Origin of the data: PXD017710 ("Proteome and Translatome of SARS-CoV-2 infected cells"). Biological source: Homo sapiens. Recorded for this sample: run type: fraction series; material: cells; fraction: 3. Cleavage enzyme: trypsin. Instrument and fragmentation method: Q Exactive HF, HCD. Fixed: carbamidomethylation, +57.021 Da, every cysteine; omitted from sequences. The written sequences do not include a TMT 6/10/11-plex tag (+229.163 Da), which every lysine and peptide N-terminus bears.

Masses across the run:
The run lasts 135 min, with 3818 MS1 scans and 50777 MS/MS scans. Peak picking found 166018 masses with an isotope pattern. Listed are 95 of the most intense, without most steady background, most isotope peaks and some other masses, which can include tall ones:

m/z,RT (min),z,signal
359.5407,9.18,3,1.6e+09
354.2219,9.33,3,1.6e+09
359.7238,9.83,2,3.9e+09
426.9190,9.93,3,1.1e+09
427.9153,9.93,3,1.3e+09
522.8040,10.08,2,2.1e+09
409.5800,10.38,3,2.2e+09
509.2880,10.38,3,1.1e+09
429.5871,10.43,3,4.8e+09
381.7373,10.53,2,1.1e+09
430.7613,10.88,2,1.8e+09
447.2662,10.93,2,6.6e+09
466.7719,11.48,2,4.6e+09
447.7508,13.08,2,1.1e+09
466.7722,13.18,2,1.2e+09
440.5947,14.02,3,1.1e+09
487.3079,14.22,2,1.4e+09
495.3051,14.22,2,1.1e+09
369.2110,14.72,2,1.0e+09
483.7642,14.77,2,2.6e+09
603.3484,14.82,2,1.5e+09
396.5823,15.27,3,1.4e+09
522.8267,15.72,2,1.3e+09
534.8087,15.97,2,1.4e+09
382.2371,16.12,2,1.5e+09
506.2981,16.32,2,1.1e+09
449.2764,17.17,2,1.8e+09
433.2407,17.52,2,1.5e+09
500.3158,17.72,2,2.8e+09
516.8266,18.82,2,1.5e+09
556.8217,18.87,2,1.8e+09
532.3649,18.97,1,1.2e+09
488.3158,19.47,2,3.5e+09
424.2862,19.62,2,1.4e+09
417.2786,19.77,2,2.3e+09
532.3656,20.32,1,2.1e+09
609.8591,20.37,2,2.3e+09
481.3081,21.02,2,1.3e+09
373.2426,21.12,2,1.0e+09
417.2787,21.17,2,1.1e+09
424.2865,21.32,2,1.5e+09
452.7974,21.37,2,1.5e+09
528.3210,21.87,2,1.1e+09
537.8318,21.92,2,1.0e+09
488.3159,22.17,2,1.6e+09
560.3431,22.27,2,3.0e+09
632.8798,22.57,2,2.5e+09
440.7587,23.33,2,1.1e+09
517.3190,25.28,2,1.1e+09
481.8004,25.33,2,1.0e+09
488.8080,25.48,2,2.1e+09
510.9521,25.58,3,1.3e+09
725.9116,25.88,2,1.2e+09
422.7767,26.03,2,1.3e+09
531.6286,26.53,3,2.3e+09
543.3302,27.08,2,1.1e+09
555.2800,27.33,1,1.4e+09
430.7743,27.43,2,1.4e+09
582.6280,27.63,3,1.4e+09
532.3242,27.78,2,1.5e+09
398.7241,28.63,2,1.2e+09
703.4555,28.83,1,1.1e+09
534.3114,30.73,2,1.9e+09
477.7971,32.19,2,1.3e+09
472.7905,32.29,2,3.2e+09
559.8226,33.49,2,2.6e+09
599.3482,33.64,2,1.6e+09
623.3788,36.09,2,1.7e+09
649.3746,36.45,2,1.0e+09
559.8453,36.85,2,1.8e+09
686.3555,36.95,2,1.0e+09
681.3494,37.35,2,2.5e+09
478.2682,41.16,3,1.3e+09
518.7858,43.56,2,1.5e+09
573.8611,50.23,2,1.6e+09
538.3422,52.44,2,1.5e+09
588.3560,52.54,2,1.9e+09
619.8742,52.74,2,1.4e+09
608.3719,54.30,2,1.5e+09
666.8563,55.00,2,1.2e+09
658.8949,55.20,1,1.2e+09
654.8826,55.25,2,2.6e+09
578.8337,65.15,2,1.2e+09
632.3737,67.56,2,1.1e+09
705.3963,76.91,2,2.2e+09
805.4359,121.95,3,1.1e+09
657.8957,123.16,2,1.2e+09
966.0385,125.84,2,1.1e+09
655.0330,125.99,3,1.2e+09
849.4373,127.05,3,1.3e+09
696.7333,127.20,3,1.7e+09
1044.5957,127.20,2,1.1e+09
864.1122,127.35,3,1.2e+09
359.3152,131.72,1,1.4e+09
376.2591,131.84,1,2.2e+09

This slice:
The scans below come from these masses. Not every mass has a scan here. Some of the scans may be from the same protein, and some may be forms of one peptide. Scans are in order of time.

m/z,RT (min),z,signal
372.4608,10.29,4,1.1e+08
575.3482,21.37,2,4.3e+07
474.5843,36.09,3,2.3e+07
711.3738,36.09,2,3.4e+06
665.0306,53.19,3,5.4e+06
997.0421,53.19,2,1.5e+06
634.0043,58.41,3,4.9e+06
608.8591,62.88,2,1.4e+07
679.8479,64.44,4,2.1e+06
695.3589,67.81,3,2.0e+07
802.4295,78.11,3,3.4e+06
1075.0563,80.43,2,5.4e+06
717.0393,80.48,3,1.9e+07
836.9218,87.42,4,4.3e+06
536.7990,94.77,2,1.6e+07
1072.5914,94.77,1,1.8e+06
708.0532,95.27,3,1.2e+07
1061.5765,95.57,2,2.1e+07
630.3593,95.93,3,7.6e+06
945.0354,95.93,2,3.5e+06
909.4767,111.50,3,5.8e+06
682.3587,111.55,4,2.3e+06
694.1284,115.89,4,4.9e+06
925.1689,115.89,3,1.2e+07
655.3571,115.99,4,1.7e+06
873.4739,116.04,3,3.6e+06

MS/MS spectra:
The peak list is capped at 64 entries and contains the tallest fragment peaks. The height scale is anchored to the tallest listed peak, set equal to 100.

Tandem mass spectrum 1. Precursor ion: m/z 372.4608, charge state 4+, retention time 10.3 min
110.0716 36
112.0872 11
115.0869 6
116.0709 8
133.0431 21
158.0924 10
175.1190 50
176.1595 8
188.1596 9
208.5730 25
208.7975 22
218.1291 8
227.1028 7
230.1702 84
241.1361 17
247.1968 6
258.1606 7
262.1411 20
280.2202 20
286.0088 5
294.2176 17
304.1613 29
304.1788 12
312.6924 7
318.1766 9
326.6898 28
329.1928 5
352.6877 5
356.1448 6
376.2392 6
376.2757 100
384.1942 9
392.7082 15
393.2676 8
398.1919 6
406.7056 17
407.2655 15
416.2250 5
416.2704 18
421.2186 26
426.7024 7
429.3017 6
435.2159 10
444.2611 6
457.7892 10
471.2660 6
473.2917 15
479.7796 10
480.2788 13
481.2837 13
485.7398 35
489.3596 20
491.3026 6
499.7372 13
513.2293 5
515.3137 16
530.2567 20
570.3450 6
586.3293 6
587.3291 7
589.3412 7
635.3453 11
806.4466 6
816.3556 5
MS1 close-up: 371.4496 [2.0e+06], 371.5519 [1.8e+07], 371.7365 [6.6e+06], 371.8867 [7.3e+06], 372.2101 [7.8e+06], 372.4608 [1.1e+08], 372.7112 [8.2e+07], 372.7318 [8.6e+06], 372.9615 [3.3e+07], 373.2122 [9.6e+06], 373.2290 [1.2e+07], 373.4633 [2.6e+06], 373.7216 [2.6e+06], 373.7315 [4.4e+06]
Shortlist:
1. ERHCGELK: 99%
From: Tumor protein D54 (TPD52L2, O43399)
Ion assignments:
imm. H: 110.07
imm. R-NH3: 112.09
imm. C(cam): 133.04
b3+++: 218.13
intact tag: 230.17
b2++: 258.16
b3-NH3++: 318.18
b3++: 326.69
y1+: 376.28
b4-NH3++: 398.19
b4++: 406.71
b5-NH3++: 426.70
b5++: 435.22
y2+: 489.36
b6++: 499.74
b2+: 515.31
b3-NH3+: 635.35

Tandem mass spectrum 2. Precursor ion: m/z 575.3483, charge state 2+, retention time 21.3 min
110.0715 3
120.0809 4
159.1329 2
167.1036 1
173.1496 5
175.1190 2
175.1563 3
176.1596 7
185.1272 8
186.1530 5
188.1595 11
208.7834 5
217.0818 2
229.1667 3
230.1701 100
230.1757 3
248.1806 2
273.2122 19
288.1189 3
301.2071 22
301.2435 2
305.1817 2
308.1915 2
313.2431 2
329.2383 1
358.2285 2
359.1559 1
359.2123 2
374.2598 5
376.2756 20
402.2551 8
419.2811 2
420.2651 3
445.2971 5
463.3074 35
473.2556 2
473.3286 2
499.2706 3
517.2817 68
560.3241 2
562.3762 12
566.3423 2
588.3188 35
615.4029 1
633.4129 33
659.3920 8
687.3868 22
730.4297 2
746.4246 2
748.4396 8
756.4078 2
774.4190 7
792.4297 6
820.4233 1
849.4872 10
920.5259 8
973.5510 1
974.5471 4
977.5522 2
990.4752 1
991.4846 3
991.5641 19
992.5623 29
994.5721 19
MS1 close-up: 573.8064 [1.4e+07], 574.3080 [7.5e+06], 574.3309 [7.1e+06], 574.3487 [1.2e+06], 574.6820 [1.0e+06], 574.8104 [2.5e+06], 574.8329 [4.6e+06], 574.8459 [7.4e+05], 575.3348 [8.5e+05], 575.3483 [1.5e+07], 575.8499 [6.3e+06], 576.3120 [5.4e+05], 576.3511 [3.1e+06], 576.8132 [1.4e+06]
Shortlist:
1. ATDAVSK: 99%
From: Sorting nexin-1 (SNX1, Q13596)
Ion assignments:
internal TD: 217.08
intact tag: 230.17
a1+: 273.21
internal TDA: 288.12
b1+: 301.21
a2+: 374.26
y1+: 376.28
b2+: 402.26
y2-H2O+: 445.30
y2+: 463.31
b3-H2O+: 499.27
b3+: 517.28
a4+: 560.32
y3+: 562.38
parent-H2O++: 566.34
b4+: 588.32
y4-H2O+: 615.40
y4+: 633.41
a5+: 659.39
b5+: 687.39
y5-H2O+: 730.43
a6+: 746.42
y5+: 748.44
b6-H2O+: 756.41
b6+: 774.42
y6+: 849.49

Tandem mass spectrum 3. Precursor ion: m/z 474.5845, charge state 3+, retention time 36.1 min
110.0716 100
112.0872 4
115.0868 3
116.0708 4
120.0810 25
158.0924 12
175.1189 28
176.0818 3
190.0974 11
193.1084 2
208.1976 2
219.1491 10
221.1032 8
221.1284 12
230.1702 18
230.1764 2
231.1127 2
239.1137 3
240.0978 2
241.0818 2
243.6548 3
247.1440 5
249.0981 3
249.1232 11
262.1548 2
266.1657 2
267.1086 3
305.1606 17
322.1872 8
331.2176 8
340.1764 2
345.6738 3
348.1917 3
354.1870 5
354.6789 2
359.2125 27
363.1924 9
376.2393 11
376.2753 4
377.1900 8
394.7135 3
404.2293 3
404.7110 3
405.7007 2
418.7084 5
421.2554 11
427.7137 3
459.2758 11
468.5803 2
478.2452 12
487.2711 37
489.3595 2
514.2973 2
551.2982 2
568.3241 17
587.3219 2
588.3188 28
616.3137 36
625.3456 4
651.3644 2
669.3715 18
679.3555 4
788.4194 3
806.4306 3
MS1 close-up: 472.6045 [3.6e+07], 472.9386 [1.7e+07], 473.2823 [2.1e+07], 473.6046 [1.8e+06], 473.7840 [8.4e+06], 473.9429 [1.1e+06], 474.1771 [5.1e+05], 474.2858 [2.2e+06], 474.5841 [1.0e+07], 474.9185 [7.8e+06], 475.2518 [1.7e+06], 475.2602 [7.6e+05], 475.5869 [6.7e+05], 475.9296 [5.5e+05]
Shortlist:
1. EQEHTFVFR: 99%
From: Band 4.1-like protein 5 (EPB41L5, Q9HCM4) (or a close relative)
Ion assignments:
imm. H: 110.07
imm. R-NH3: 112.09
imm. F: 120.08
y1-NH3+: 158.09
y1+: 175.12
internal FV-CO: 219.15
internal HT-H2O: 221.10
internal TF-CO: 221.13
intact tag: 230.17
internal TF-H2O: 231.11
internal HT: 239.11
internal FV: 247.14
internal EH-H2O: 249.10
internal TF: 249.12
internal EH: 267.11
y2-NH3+: 305.16
y2+: 322.19
a1+: 331.22
internal TFV: 348.19
b1+: 359.21
b4++: 377.19
y6-H2O++: 394.71
y3-NH3+: 404.23
b5-H2O++: 418.71
y3+: 421.26
b5++: 427.71
a2+: 459.28
parent-H2O+++: 468.58
b2+: 487.27
y4-NH3+: 551.30
y4+: 568.32
a3+: 588.32
b3+: 616.31
y5-H2O+: 651.36
y5+: 669.37
y6-H2O+: 788.42
y6+: 806.43

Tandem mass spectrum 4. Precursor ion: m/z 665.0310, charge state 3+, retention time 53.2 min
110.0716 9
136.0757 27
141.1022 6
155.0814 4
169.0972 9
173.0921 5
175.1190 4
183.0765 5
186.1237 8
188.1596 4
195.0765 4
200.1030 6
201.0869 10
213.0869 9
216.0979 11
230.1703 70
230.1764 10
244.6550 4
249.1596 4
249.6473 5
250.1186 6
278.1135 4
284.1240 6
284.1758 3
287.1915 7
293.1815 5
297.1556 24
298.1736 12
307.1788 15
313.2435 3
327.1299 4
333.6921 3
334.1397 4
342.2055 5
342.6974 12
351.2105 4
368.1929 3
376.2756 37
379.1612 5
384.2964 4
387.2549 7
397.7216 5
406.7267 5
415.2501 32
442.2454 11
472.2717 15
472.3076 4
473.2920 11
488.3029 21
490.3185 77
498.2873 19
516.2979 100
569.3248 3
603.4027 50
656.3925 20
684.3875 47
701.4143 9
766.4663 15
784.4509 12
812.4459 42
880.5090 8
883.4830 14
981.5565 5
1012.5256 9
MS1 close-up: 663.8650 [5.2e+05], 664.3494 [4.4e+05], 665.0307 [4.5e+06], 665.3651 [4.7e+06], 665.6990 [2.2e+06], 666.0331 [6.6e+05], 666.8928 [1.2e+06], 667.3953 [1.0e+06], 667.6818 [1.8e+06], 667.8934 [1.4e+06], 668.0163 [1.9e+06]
Shortlist:
1. GQTPAQAETNYLNK: 99%
From: Band 4.1-like protein 5 (EPB41L5, Q9HCM4)
Ion assignments:
imm. Y: 136.08
internal PA-CO: 141.10
internal PA: 169.10
internal AE-CO: 173.09
internal AE-H2O: 183.08
internal AQ: 200.10
internal AE: 201.09
internal TN: 216.10
intact tag: 230.17
internal NY-CO: 250.12
internal NY: 278.11
b1+: 287.19
internal PAQ: 297.16
internal PAQA: 368.19
y1+: 376.28
internal TNY: 379.16
a2+: 387.25
b2+: 415.25
y2-H2O+: 472.31
y2-NH3+: 473.29
a3+: 488.30
y2+: 490.32
b3-H2O+: 498.29
b3+: 516.30
y3+: 603.40
a5+: 656.39
b5+: 684.39
y4+: 766.47
a6+: 784.45
b6+: 812.45
y5+: 880.51
b7+: 883.48
y6+: 981.56
b8+: 1012.53

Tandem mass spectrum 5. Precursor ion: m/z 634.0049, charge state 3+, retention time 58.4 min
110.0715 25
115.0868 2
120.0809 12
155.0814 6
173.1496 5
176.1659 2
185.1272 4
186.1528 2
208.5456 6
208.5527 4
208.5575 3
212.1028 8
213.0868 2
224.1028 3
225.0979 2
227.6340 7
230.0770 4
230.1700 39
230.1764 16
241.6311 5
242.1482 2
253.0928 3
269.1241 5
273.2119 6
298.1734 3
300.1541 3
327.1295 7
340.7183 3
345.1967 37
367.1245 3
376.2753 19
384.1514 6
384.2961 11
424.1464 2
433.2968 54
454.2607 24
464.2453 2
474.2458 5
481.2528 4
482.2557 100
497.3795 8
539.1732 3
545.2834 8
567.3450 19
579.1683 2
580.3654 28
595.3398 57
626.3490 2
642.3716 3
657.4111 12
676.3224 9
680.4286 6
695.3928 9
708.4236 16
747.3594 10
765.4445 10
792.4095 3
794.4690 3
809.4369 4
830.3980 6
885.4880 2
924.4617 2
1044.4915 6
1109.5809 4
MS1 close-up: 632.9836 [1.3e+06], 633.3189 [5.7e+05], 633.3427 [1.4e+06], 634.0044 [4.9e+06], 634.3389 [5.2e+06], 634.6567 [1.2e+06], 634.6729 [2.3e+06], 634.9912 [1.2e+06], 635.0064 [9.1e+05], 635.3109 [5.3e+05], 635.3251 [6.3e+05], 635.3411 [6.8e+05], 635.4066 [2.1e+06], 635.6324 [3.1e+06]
Shortlist:
1. DHLIGPNDNDFGK: 99%
From: Zinc finger CCCH domain-containing protein 7A (ZC3H7A, Q8IWR0)
Ion assignments:
imm. H: 110.07
imm. F: 120.08
internal GP: 155.08
internal PN: 212.10
internal ND: 230.08
intact tag: 230.17
b2++: 241.63
internal GPN: 269.12
b3++: 298.17
internal PND: 327.13
b1+: 345.20
y1+: 376.28
internal GPND: 384.15
y2+: 433.30
a2+: 454.26
b2-H2O+: 464.25
b2+: 482.26
a3+: 567.35
y3+: 580.37
b3+: 595.34
a4+: 680.43
y4+: 695.39
b4+: 708.42
b5+: 765.44
y5-NH3+: 792.41
y5+: 809.44
y6+: 924.46

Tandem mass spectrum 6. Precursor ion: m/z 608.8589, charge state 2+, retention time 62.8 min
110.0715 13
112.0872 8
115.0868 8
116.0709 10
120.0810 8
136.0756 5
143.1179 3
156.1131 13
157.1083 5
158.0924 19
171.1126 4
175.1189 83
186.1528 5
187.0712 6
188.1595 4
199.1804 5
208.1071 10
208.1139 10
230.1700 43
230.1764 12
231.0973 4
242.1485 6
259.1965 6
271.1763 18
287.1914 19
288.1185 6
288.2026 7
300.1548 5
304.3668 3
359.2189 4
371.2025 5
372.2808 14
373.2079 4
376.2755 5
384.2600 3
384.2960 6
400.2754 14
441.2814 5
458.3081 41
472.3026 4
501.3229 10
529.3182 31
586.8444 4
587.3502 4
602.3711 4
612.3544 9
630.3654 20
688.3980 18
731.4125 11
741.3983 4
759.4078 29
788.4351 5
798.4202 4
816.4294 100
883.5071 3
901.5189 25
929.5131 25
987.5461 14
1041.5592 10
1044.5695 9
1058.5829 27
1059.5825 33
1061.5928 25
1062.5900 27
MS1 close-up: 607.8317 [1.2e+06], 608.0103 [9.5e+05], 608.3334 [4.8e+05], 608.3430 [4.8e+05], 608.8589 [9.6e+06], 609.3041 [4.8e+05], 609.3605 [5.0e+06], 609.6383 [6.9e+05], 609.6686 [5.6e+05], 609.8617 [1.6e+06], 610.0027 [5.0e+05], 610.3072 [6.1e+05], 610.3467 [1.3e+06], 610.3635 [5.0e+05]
Shortlist:
1. GLETEGLLR: 99%
From: Rho GTPase-activating protein 18 (ARHGAP18, Q8N392)
Ion assignments:
imm. R-NH3: 112.09
internal GL-CO: 143.12
y1-H2O+: 157.11
y1-NH3+: 158.09
internal GL: 171.11
y1+: 175.12
internal EG: 187.07
intact tag: 230.17
internal ET: 231.10
a1+: 259.20
y2-NH3+: 271.18
b1+: 287.19
internal TEG: 288.12
y2+: 288.20
internal EGL: 300.15
a2+: 372.28
y3-NH3+: 384.26
b2+: 400.28
y4-NH3+: 441.28
y4+: 458.31
a3+: 501.32
b3+: 529.32
y5+: 587.35
a4+: 602.37
b4-H2O+: 612.35
b4+: 630.37
y6+: 688.40
a5+: 731.41
b5-H2O+: 741.40
b5+: 759.41
a6+: 788.44
b6-H2O+: 798.42
b6+: 816.43
a7+: 901.52
b7+: 929.51

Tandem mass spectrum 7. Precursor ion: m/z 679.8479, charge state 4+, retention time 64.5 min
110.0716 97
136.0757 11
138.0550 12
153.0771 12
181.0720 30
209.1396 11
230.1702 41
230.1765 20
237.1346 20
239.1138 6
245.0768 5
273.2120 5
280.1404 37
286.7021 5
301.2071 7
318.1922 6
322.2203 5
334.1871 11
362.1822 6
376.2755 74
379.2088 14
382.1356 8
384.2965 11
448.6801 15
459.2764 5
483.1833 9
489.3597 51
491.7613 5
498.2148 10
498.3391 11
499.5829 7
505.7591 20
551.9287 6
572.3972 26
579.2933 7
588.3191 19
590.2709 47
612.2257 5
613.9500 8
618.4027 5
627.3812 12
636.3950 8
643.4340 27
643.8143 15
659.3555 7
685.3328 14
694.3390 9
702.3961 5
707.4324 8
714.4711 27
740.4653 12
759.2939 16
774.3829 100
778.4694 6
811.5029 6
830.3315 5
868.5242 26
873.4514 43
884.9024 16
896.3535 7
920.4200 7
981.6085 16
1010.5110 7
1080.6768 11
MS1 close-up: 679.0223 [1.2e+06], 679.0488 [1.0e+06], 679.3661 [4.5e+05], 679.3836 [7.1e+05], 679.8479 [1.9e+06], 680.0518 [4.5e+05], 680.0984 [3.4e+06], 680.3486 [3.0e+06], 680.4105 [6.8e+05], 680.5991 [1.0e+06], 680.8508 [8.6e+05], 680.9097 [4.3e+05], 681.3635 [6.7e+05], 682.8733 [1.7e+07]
Shortlist:
1. ATGEADVHFETHEDAVAAM[+15.9949]LK: 99%
From: G-rich sequence factor 1 (GRSF1, Q12849)
Ion assignments:
imm. H: 110.07
internal VH-CO: 209.14
intact tag: 230.17
internal VH: 237.13
internal TH: 239.11
internal ED: 245.08
a1+: 273.21
b1+: 301.21
y1+: 376.28
internal HED: 382.14
b3+: 459.28
internal THED: 483.18
y2+: 489.36
b8++: 505.76
b13+++: 551.93
y3-CH4SO+: 572.40
b9++: 579.29
b4+: 588.32
b14+++: 590.27
b15+++: 613.95
y3+: 636.40
y4-CH4SO+: 643.43
b10++: 643.81
b5+: 659.36
b11-H2O++: 685.33
b11++: 694.34
y4+: 707.43
y5-CH4SO+: 714.47
b6+: 774.38
y5+: 778.47
b7+: 873.45
b14++: 884.90
b15++: 920.42
b8+: 1010.51

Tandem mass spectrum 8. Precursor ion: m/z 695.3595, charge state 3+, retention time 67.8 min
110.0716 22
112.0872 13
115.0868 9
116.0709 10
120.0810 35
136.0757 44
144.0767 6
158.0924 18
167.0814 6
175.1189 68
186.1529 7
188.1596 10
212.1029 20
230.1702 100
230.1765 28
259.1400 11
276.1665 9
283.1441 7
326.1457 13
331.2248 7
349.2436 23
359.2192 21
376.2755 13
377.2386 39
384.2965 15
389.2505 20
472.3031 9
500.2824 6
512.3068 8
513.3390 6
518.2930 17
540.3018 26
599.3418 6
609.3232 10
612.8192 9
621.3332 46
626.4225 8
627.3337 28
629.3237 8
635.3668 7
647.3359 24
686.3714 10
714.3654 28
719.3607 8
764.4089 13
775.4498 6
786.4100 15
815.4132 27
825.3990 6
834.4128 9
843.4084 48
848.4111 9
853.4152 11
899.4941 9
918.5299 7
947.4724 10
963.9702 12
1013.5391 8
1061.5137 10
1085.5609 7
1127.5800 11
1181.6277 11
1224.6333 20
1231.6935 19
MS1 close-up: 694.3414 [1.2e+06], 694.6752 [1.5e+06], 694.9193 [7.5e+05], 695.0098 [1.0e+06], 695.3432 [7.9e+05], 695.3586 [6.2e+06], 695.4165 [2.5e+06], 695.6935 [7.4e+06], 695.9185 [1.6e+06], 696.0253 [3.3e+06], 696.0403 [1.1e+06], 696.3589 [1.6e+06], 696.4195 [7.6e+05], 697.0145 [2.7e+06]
Shortlist:
1. FYSSEPNNLREELTR: 99%
From: Band 4.1-like protein 5 (EPB41L5, Q9HCM4)
Ion assignments:
imm. R-NH3: 112.09
imm. F: 120.08
imm. Y: 136.08
y1-NH3+: 158.09
y1+: 175.12
internal PN: 212.10
intact tag: 230.17
y2-NH3+: 259.14
y2+: 276.17
internal PNN: 326.15
a1+: 349.24
b1+: 377.24
y3+: 389.25
y4-H2O+: 500.28
a2+: 512.31
y4+: 518.29
b2+: 540.30
a3+: 599.34
b3-H2O+: 609.32
y10-NH3++: 612.82
y10++: 621.33
b3+: 627.33
y5-H2O+: 629.32
y5+: 647.34
a4+: 686.37
b4+: 714.37
y6-NH3+: 786.41
a5+: 815.41
b5-H2O+: 825.40
b5+: 843.41
b12++: 848.41
y7-NH3+: 899.49
y8-NH3+: 1013.54
y9-NH3+: 1127.58
y10-NH3+: 1224.63

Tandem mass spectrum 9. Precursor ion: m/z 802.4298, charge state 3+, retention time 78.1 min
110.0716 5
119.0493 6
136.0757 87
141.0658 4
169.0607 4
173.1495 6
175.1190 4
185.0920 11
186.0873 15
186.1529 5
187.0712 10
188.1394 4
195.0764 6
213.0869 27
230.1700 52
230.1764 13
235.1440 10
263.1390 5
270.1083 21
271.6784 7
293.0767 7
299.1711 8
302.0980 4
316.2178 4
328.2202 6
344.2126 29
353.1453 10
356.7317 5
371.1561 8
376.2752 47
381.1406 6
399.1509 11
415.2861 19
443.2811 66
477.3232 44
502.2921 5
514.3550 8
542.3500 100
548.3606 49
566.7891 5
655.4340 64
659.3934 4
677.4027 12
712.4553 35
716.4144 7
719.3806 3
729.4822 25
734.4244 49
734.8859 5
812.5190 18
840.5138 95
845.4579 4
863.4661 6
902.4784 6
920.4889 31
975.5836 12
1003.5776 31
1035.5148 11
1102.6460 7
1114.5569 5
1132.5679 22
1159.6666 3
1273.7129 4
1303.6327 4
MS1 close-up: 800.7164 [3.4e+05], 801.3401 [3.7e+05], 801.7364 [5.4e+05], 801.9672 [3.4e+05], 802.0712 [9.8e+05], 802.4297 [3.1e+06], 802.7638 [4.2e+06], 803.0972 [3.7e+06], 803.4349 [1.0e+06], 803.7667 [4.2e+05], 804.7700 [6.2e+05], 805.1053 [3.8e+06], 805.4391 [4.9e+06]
Shortlist:
1. NVVLGQYVGNPDGEGEATK: 99%
From: Glucose-6-phosphate 1-dehydrogenase (G6PD, P11413)
Ion assignments:
imm. Y: 136.08
internal GE-H2O: 169.06
internal PD-CO: 185.09
internal GQ: 186.09
internal GE: 187.07
internal PD: 213.09
intact tag: 230.17
internal YV-CO: 235.14
internal YV: 263.14
internal PDG: 270.11
internal LGQ: 299.17
internal DGE: 302.10
a1+: 316.22
b1+: 344.21
y1+: 376.28
internal PDGE: 399.15
a2+: 415.29
b2+: 443.28
y2+: 477.32
a3+: 514.36
b3+: 542.35
y3+: 548.36
y9++: 566.79
b4+: 655.43
y4-H2O+: 659.39
y4+: 677.40
b5+: 712.46
y5-H2O+: 716.41
y5+: 734.42
a6+: 812.52
b6+: 840.51
y6-H2O+: 845.46
y6+: 863.47
y7-H2O+: 902.48
y7+: 920.49
a7+: 975.58
b7+: 1003.58
y8+: 1035.51
b8+: 1102.65
y9-H2O+: 1114.56
y9+: 1132.57
b9+: 1159.67
b10+: 1273.71
y11+: 1303.63

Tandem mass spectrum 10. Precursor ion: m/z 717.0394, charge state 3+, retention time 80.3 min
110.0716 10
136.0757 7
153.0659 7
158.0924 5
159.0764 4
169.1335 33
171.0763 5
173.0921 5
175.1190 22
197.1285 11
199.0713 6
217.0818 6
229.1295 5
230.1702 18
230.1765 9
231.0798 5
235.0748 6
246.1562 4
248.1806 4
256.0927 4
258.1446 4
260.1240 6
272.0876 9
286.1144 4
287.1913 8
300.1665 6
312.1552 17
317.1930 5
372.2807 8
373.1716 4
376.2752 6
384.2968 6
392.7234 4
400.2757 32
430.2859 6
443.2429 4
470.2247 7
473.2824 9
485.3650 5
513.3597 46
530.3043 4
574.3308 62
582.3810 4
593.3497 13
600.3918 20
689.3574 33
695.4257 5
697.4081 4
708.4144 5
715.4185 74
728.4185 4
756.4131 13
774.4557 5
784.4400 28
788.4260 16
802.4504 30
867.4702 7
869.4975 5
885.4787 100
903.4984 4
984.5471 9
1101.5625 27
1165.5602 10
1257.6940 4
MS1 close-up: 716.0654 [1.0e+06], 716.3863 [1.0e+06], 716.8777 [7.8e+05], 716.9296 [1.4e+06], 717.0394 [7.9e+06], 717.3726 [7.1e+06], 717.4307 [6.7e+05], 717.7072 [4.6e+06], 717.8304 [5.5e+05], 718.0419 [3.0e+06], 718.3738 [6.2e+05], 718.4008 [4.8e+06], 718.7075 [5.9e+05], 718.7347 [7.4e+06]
Shortlist:
1. GLLSDSM[+15.9949]TDVPVDTGVAAR: 99%
From: Tumor protein D54 (TPD52L2, O43399)
Ion assignments:
y1-NH3+: 158.09
internal TG: 159.08
internal VP-CO: 169.13
y1+: 175.12
internal VP: 197.13
internal TD-H2O: 199.07
internal TD: 217.08
y2-NH3+: 229.13
intact tag: 230.17
internal SM[+15.9949]: 235.07
y2+: 246.16
internal TGV: 258.14
b1+: 287.19
y3-NH3+: 300.17
internal DVP: 312.16
y3+: 317.19
a2+: 372.28
internal VDTG: 373.17
b2+: 400.28
y9++: 443.24
internal PVDTG: 470.22
y5+: 473.28
a3+: 485.37
b3+: 513.36
y6+: 574.33
b4-H2O+: 582.38
b4+: 600.39
y7+: 689.36
b5-H2O+: 697.41
b5+: 715.42
a6+: 774.46
b6-H2O+: 784.44
y8+: 788.43
b6+: 802.45
y9-H2O+: 867.47
y9+: 885.48
y10+: 984.55
b9-CH4SO+: 1101.56
b9+: 1165.56

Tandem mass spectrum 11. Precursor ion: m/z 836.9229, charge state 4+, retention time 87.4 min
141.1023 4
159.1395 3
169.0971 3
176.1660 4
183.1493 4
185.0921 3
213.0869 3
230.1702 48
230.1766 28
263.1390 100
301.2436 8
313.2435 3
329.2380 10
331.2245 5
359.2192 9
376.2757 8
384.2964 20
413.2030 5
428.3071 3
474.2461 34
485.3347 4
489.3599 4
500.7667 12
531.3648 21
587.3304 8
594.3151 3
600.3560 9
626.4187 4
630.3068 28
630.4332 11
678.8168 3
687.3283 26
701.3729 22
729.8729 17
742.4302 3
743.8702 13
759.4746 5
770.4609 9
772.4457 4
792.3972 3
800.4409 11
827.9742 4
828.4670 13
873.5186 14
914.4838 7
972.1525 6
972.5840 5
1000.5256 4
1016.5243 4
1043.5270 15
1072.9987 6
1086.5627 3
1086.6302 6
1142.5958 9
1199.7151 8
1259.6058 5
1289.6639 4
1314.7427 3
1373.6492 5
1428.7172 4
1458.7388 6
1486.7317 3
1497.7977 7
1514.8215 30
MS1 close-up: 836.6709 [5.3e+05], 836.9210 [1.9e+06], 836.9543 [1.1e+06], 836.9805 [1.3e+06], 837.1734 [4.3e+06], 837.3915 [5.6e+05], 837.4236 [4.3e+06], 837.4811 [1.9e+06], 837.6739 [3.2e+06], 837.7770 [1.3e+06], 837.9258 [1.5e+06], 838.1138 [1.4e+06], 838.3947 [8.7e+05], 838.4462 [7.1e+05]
Shortlist:
1. VVGDREN[+0.9840]GSDNLPSSAGSGDKPLSDPAPF: 40%
2. another sequence or form: 60%
From: Tumor protein D54 (TPD52L2, O43399), if the peptide is right
Ion assignments:
intact tag: 230.17
y2+: 263.14
a1+: 301.24
b1+: 329.24
internal PLSD: 413.20
b2+: 428.31
b7++: 500.77
b4+: 600.36
b10++: 630.31
b11-NH3++: 678.82
b11++: 687.33
b12++: 743.87
b13++: 792.40
b25+++: 972.15
b7+: 1000.53
y19++: 1043.53
b20++: 1073.00
b10+: 1259.61
b11+: 1373.65
a12+: 1458.74
b12+: 1486.73

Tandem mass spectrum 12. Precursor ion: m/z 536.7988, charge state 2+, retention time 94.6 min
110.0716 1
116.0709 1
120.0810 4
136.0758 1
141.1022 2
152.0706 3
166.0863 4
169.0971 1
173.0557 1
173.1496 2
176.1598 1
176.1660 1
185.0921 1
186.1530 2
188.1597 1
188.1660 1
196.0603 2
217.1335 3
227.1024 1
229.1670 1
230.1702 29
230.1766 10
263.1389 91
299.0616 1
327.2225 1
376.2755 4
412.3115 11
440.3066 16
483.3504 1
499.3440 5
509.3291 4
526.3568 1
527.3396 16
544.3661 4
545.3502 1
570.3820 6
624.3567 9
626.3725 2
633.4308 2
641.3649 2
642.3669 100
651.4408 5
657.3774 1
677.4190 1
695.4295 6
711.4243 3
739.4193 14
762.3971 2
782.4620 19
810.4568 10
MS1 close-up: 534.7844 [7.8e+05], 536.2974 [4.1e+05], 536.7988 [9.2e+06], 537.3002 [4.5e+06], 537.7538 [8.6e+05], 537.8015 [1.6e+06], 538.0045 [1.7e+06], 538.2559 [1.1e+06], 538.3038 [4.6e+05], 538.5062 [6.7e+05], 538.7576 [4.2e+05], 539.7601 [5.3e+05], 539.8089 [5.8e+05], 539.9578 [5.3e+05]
Shortlist:
1. PLSDPAPF: 99%
From: Tumor protein D54 (TPD52L2, O43399)
Ion assignments:
imm. F: 120.08
internal PA-CO: 141.10
y1+: 166.09
internal PA: 169.10
intact tag: 230.17
y2+: 263.14
b1+: 327.22
a2+: 412.31
b2+: 440.31
a3+: 499.34
b3-H2O+: 509.33
b3+: 527.34
b4-H2O+: 624.36
b4+: 642.37
a5+: 711.42
b5+: 739.42
a6+: 782.46
b6+: 810.46

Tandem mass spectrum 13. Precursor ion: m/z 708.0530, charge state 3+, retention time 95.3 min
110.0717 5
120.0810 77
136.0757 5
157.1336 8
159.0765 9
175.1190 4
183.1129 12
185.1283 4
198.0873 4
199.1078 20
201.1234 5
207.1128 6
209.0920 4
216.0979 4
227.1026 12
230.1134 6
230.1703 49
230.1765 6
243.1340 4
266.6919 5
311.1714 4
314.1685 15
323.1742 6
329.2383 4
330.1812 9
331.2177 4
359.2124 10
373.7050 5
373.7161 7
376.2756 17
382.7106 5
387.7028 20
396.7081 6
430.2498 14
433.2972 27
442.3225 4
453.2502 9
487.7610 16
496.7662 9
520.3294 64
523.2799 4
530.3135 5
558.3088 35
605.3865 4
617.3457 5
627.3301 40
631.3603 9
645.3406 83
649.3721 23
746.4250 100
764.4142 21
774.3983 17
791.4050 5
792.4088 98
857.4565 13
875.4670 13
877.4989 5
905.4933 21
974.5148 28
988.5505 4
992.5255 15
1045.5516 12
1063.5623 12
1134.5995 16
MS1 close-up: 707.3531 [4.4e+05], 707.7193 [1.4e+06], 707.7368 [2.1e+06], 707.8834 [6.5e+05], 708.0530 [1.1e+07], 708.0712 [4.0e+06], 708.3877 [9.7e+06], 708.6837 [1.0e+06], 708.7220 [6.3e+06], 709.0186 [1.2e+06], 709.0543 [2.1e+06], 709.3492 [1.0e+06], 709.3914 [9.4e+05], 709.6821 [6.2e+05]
Shortlist:
1. EAQSFISAAIEPESGK: 99%
From: Splicing regulatory glutamine/lysine-rich protein 1 (SREK1, Q8WXA9)
Ion assignments:
imm. F: 120.08
internal AI-CO: 157.13
internal SA: 159.08
internal IS-H2O: 183.11
internal AI: 185.13
internal QS-H2O: 198.09
internal EP-CO: 199.11
internal IS: 201.12
internal EP-H2O: 209.09
internal QS: 216.10
internal EP: 227.10
internal SAA: 230.11
intact tag: 230.17
internal IE: 243.13
internal AIE: 314.17
a1+: 331.22
b1+: 359.21
y5++: 373.72
y1+: 376.28
b2+: 430.25
y2+: 433.30
y3+: 520.33
a3+: 530.31
b3+: 558.31
a4+: 617.35
b4-H2O+: 627.33
y4-H2O+: 631.36
b4+: 645.34
y4+: 649.37
y5+: 746.43
a5+: 764.41
b5-H2O+: 774.40
b5+: 792.41
y6-H2O+: 857.46
y6+: 875.47
a6+: 877.50
b6+: 905.49
b7-H2O+: 974.51
y7+: 988.55
b7+: 992.53
b8-H2O+: 1045.55
b8+: 1063.56
b9+: 1134.60

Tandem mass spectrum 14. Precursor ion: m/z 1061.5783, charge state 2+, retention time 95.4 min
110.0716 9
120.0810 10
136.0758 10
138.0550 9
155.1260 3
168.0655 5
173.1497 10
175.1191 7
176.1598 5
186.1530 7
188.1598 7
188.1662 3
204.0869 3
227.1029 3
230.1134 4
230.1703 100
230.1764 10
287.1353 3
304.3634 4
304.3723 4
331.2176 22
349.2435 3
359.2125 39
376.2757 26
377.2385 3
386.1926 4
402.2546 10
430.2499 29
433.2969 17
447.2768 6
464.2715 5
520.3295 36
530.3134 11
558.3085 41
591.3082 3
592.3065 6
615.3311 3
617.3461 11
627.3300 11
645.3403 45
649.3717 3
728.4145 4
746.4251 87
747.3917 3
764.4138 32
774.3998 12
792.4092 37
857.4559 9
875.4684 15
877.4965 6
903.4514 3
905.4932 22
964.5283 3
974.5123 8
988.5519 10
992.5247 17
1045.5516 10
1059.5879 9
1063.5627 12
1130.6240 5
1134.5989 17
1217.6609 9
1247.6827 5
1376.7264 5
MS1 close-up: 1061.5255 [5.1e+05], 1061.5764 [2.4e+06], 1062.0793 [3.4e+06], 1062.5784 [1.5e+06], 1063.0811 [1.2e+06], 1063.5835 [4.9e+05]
Same neutral mass as scan 13, in a different charge state and at about the same time. Recurring here: scan 13's b9+, y1+, y2+, y3+, y4+, y5+, y6+ and y7+.
Shortlist:
1. EAQSFISAAIEPESGK: 99%
From: Splicing regulatory glutamine/lysine-rich protein 1 (SREK1, Q8WXA9)
Ion assignments:
imm. F: 120.08
internal EP: 227.10
internal SAA: 230.11
intact tag: 230.17
internal AQS: 287.14
a1+: 331.22
b1+: 359.21
y1+: 376.28
a2+: 402.25
b2+: 430.25
y2+: 433.30
y3+: 520.33
a3+: 530.31
b3+: 558.31
a4+: 617.35
b4-H2O+: 627.33
b4+: 645.34
y4+: 649.37
y5-H2O+: 728.41
y5+: 746.43
a5+: 764.41
b5-H2O+: 774.40
b5+: 792.41
y6-H2O+: 857.46
y6+: 875.47
a6+: 877.50
b6+: 905.49
a7+: 964.53
b7-H2O+: 974.51
y7+: 988.55
b7+: 992.52
b8-H2O+: 1045.55
y8+: 1059.59
b8+: 1063.56
y9+: 1130.62
b9+: 1134.60
y10+: 1217.66
b10+: 1247.68
b11+: 1376.73

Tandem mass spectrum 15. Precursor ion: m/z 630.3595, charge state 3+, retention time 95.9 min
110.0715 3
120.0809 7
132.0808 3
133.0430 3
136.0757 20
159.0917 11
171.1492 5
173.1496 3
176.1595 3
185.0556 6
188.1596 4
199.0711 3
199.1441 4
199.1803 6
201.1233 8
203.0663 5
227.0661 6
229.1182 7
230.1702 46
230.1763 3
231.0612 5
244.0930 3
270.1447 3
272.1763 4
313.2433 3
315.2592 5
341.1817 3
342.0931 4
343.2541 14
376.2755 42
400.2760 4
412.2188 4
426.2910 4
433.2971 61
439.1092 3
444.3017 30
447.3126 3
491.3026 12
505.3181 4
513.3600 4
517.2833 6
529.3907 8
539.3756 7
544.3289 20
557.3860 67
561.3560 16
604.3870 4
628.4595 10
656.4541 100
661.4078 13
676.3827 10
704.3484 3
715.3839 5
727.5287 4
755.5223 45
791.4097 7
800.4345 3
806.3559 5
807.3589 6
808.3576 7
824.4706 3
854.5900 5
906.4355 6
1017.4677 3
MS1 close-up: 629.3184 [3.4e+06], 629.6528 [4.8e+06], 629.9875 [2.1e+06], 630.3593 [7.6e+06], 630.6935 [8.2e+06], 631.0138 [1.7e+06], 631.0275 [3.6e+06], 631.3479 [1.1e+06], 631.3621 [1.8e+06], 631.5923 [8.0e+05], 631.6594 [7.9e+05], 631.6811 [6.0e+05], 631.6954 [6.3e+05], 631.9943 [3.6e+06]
Shortlist:
1. LTLVVVEDDDQGK: 99%
From: Band 4.1-like protein 5 (EPB41L5, Q9HCM4)
Ion assignments:
internal VV-CO: 171.15
internal VV: 199.14
internal VE-CO: 201.12
internal DD-CO: 203.07
internal VE: 229.12
intact tag: 230.17
internal DD: 231.06
internal DQ: 244.09
a1+: 315.26
b1+: 343.25
y1+: 376.28
b2-H2O+: 426.29
y2+: 433.30
b2+: 444.30
a3+: 529.39
b3-H2O+: 539.38
y3-NH3+: 544.33
b3+: 557.39
y3+: 561.36
a4+: 628.46
b4+: 656.45
y4+: 676.38
a5+: 727.53
b5+: 755.52
y5+: 791.41
b6+: 854.59
y6+: 906.44
y7-H2O+: 1017.47

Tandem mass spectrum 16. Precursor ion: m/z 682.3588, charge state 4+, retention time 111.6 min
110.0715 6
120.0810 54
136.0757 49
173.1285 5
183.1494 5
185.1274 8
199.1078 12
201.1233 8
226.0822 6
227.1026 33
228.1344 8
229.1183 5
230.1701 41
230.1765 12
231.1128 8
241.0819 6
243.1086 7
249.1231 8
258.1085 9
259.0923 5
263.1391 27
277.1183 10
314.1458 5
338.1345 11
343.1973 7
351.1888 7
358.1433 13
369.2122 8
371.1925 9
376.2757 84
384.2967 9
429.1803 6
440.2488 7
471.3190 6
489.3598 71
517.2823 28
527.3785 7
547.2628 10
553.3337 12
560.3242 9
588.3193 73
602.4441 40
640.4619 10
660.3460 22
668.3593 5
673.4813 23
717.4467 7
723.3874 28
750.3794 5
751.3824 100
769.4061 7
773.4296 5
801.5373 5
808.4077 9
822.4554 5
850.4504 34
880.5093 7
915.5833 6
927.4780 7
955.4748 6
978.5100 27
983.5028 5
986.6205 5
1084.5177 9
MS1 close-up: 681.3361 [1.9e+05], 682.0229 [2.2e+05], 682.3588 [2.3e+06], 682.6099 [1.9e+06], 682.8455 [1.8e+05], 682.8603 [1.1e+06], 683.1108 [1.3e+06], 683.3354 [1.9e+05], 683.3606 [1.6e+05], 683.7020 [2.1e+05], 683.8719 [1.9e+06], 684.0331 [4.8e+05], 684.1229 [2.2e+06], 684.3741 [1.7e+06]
Shortlist:
1. TGEAYVQFEEPEMANQALLK: 99%
From: G-rich sequence factor 1 (GRSF1, Q12849)
Ion assignments:
imm. F: 120.08
imm. Y: 136.08
internal AL: 185.13
internal EP-CO: 199.11
internal EP: 227.10
internal VQ: 228.13
intact tag: 230.17
internal EE-H2O: 241.08
internal NQ: 243.11
internal FE-CO: 249.12
internal GEA: 258.11
internal EE: 259.09
internal YV: 263.14
internal FE: 277.12
internal ANQ: 314.15
internal PEM: 358.14
y1+: 376.28
internal PEMA: 429.18
y2+: 489.36
b3+: 517.28
a4+: 560.32
b4+: 588.32
y3+: 602.44
y4+: 673.48
a5+: 723.39
b5+: 751.38
y5+: 801.54
a6+: 822.46
b6+: 850.45
y6+: 915.58
b7+: 978.51
y7+: 986.62

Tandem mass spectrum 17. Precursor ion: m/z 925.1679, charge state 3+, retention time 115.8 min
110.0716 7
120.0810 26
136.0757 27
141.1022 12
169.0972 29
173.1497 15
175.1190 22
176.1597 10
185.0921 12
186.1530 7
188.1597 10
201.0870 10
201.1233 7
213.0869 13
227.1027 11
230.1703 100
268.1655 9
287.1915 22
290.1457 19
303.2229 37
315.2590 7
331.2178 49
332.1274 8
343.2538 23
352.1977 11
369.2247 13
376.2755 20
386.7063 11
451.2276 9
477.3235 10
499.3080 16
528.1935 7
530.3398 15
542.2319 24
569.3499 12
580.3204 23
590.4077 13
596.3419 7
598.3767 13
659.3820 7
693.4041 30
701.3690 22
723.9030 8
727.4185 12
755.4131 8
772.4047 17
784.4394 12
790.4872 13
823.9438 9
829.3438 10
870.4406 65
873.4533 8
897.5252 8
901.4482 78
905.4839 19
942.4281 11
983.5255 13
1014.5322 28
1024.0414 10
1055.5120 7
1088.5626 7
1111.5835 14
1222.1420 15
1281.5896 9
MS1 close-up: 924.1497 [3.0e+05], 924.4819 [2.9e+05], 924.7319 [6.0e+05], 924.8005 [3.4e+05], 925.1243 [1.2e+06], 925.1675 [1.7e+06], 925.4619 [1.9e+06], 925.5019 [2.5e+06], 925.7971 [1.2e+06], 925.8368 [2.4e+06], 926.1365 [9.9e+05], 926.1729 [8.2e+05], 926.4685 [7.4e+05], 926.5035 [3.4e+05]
Shortlist:
1. TPAVEGLTEAEEEELRAELTK: 99%
From: Tumor protein D54 (TPD52L2, O43399)
Ion assignments:
intact tag: 230.17
internal PAV: 268.17
y3-NH3++: 287.19
a1+: 303.22
b1+: 331.22
y1+: 376.28
y2+: 477.32
b3+: 499.31
y7++: 530.34
y3+: 590.41
b4+: 598.38
y9++: 659.38
y10++: 723.90
b5+: 727.42
b6+: 784.44
y5+: 790.49
y12++: 823.94
b7+: 897.53
y16++: 1024.04
y17++: 1088.56
y20++: 1222.14

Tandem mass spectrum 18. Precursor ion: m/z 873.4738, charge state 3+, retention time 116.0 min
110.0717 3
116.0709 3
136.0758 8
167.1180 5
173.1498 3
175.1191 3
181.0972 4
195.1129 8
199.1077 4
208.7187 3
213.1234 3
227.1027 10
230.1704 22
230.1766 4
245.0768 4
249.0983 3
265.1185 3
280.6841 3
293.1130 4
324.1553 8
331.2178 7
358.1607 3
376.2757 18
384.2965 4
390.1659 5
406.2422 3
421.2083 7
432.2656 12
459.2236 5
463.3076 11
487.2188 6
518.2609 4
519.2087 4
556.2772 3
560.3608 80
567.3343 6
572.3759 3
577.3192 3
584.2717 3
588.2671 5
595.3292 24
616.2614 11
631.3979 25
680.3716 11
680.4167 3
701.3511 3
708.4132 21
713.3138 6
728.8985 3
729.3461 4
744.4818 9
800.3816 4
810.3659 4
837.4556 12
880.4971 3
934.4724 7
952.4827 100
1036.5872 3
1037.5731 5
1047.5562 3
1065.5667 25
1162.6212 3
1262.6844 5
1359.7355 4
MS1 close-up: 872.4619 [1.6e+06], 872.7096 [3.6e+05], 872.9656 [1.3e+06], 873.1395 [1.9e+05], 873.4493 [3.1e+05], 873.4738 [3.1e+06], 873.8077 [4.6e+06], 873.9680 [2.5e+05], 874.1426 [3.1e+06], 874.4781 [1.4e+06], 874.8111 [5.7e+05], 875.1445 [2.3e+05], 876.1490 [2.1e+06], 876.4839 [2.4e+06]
Shortlist:
1. TTYLEDLPPPPEYELAPSK: 99%
From: G-rich sequence factor 1 (GRSF1, Q12849)
Ion assignments:
imm. Y: 136.08
internal PP-CO: 167.12
internal PP: 195.11
internal PE-CO: 199.11
internal PE: 227.10
intact tag: 230.17
internal ED: 245.08
internal TY: 265.12
y3++: 280.68
internal EY: 293.11
internal PPE: 324.16
b1+: 331.22
internal LED: 358.16
y1+: 376.28
internal PEY: 390.17
internal PPPE: 421.21
b2+: 432.27
y2+: 463.31
internal PPEY: 487.22
internal PPPPE: 518.26
internal PEYE: 519.21
y3+: 560.36
a3+: 567.33
b3-H2O+: 577.32
internal PPPEY: 584.27
b3+: 595.33
internal PPEYE: 616.26
y4+: 631.40
y10++: 680.37
a4+: 680.42
b4+: 708.41
internal PPPEYE: 713.31
y11++: 728.90
internal PPEYEL: 729.35
y5+: 744.48
b5+: 837.46
b6-H2O+: 934.47
b6+: 952.48
y7+: 1036.59
a7+: 1037.57
b7-H2O+: 1047.56
b7+: 1065.57
b8+: 1162.62
y9+: 1262.68
y10+: 1359.74

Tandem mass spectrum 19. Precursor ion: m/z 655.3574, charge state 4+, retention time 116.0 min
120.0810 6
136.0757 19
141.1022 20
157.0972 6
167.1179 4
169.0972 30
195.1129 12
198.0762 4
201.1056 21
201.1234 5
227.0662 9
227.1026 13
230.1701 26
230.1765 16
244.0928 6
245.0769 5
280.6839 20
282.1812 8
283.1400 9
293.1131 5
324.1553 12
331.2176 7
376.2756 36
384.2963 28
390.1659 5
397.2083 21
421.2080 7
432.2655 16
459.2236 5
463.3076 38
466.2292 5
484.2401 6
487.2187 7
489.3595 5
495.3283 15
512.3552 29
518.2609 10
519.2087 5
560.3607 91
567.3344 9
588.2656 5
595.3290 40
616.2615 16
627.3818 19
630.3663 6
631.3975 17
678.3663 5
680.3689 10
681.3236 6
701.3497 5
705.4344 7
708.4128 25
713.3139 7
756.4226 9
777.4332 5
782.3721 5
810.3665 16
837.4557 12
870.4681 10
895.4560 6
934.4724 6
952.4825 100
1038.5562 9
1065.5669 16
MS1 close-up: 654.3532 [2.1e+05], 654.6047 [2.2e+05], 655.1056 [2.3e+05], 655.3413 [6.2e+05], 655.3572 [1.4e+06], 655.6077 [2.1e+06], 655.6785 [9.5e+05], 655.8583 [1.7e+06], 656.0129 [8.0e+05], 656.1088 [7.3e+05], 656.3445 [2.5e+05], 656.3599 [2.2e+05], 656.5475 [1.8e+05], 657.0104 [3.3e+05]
The same neutral mass as scan 18, at another charge and at about the same time. Recurring here: that scan's b6+, b7+, y1+, y2+, y3+, y3++, y4+ and y10++.
Shortlist:
1. TTYLEDLPPPPEYELAPSK: 99%
From: G-rich sequence factor 1 (GRSF1, Q12849)
Ion assignments:
imm. Y: 136.08
internal AP-CO: 141.10
internal PP-CO: 167.12
internal AP: 169.10
internal PP: 195.11
internal ED-H2O: 227.07
internal PE: 227.10
intact tag: 230.17
internal ED: 245.08
y3++: 280.68
internal LAP: 282.18
internal EY: 293.11
internal PPE: 324.16
b1+: 331.22
y1+: 376.28
internal PEY: 390.17
internal PPPE: 421.21
b2+: 432.27
y2+: 463.31
internal PPEY: 487.22
internal PPPPE: 518.26
internal PEYE: 519.21
y3+: 560.36
a3+: 567.33
b3+: 595.33
internal PPEYE: 616.26
y4+: 631.40
y10++: 680.37
internal PPPPEY: 681.32
b4+: 708.41
internal PPPEYE: 713.31
b5+: 837.46
b6-H2O+: 934.47
b6+: 952.48
b7+: 1065.57

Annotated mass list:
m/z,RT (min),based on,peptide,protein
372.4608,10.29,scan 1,ERHCGELK,TPD52L2
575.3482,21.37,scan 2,ATDAVSK,SNX1
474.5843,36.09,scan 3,EQEHTFVFR,EPB41L5 (or a close relative)
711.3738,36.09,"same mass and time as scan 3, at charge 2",EQEHTFVFR,EPB41L5 (or a close relative)
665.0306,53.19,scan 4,GQTPAQAETNYLNK,EPB41L5
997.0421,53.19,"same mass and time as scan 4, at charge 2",GQTPAQAETNYLNK,EPB41L5
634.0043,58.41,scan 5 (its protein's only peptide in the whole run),DHLIGPNDNDFGK,ZC3H7A (rests on one peptide)
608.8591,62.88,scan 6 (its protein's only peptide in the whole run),GLETEGLLR,ARHGAP18 (rests on one peptide)
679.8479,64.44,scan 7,ATGEADVHFETHEDAVAAM[+15.9949]LK,GRSF1
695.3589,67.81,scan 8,FYSSEPNNLREELTR,EPB41L5
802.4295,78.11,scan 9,NVVLGQYVGNPDGEGEATK,G6PD
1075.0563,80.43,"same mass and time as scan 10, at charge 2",GLLSDSM[+15.9949]TDVPVDTGVAAR,TPD52L2
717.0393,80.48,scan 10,GLLSDSM[+15.9949]TDVPVDTGVAAR,TPD52L2
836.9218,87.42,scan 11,VVGDREN[+0.9840]GSDNLPSSAGSGDKPLSDPAPF (only a guess),"TPD52L2, if the peptide is right"
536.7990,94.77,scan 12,PLSDPAPF,TPD52L2
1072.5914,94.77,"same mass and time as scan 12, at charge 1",PLSDPAPF,TPD52L2
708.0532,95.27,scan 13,EAQSFISAAIEPESGK,SREK1
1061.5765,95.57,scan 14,EAQSFISAAIEPESGK,SREK1
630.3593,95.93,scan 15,LTLVVVEDDDQGK,EPB41L5
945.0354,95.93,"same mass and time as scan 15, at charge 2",LTLVVVEDDDQGK,EPB41L5
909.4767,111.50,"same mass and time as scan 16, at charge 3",TGEAYVQFEEPEMANQALLK,GRSF1
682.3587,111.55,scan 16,TGEAYVQFEEPEMANQALLK,GRSF1
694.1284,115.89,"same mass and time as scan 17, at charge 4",TPAVEGLTEAEEEELRAELTK,TPD52L2
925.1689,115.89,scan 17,TPAVEGLTEAEEEELRAELTK,TPD52L2
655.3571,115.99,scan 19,TTYLEDLPPPPEYELAPSK,GRSF1
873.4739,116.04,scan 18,TTYLEDLPPPPEYELAPSK,GRSF1

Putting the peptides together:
- Scans 1, 10, 12 and 17: 4 peptides of Tumor protein D54 (TPD52L2, O43399). These scans cover residues 16-55, 71-78 and 199-206 of its 206 residues. Scan 11 may belong here too.
- Scans 3, 4, 8 and 15: 4 peptides of Band 4.1-like protein 5 (EPB41L5, Q9HCM4). These scans cover residues 122-136, 210-223 and 281-302 of its 733 residues. 1 of the peptides could also come from a close relative.
- Scans 7, 16, 18 and 19: 3 peptides of G-rich sequence factor 1 (GRSF1, Q12849). These scans cover residues 123-141, 290-309 and 439-459 of its 480 residues.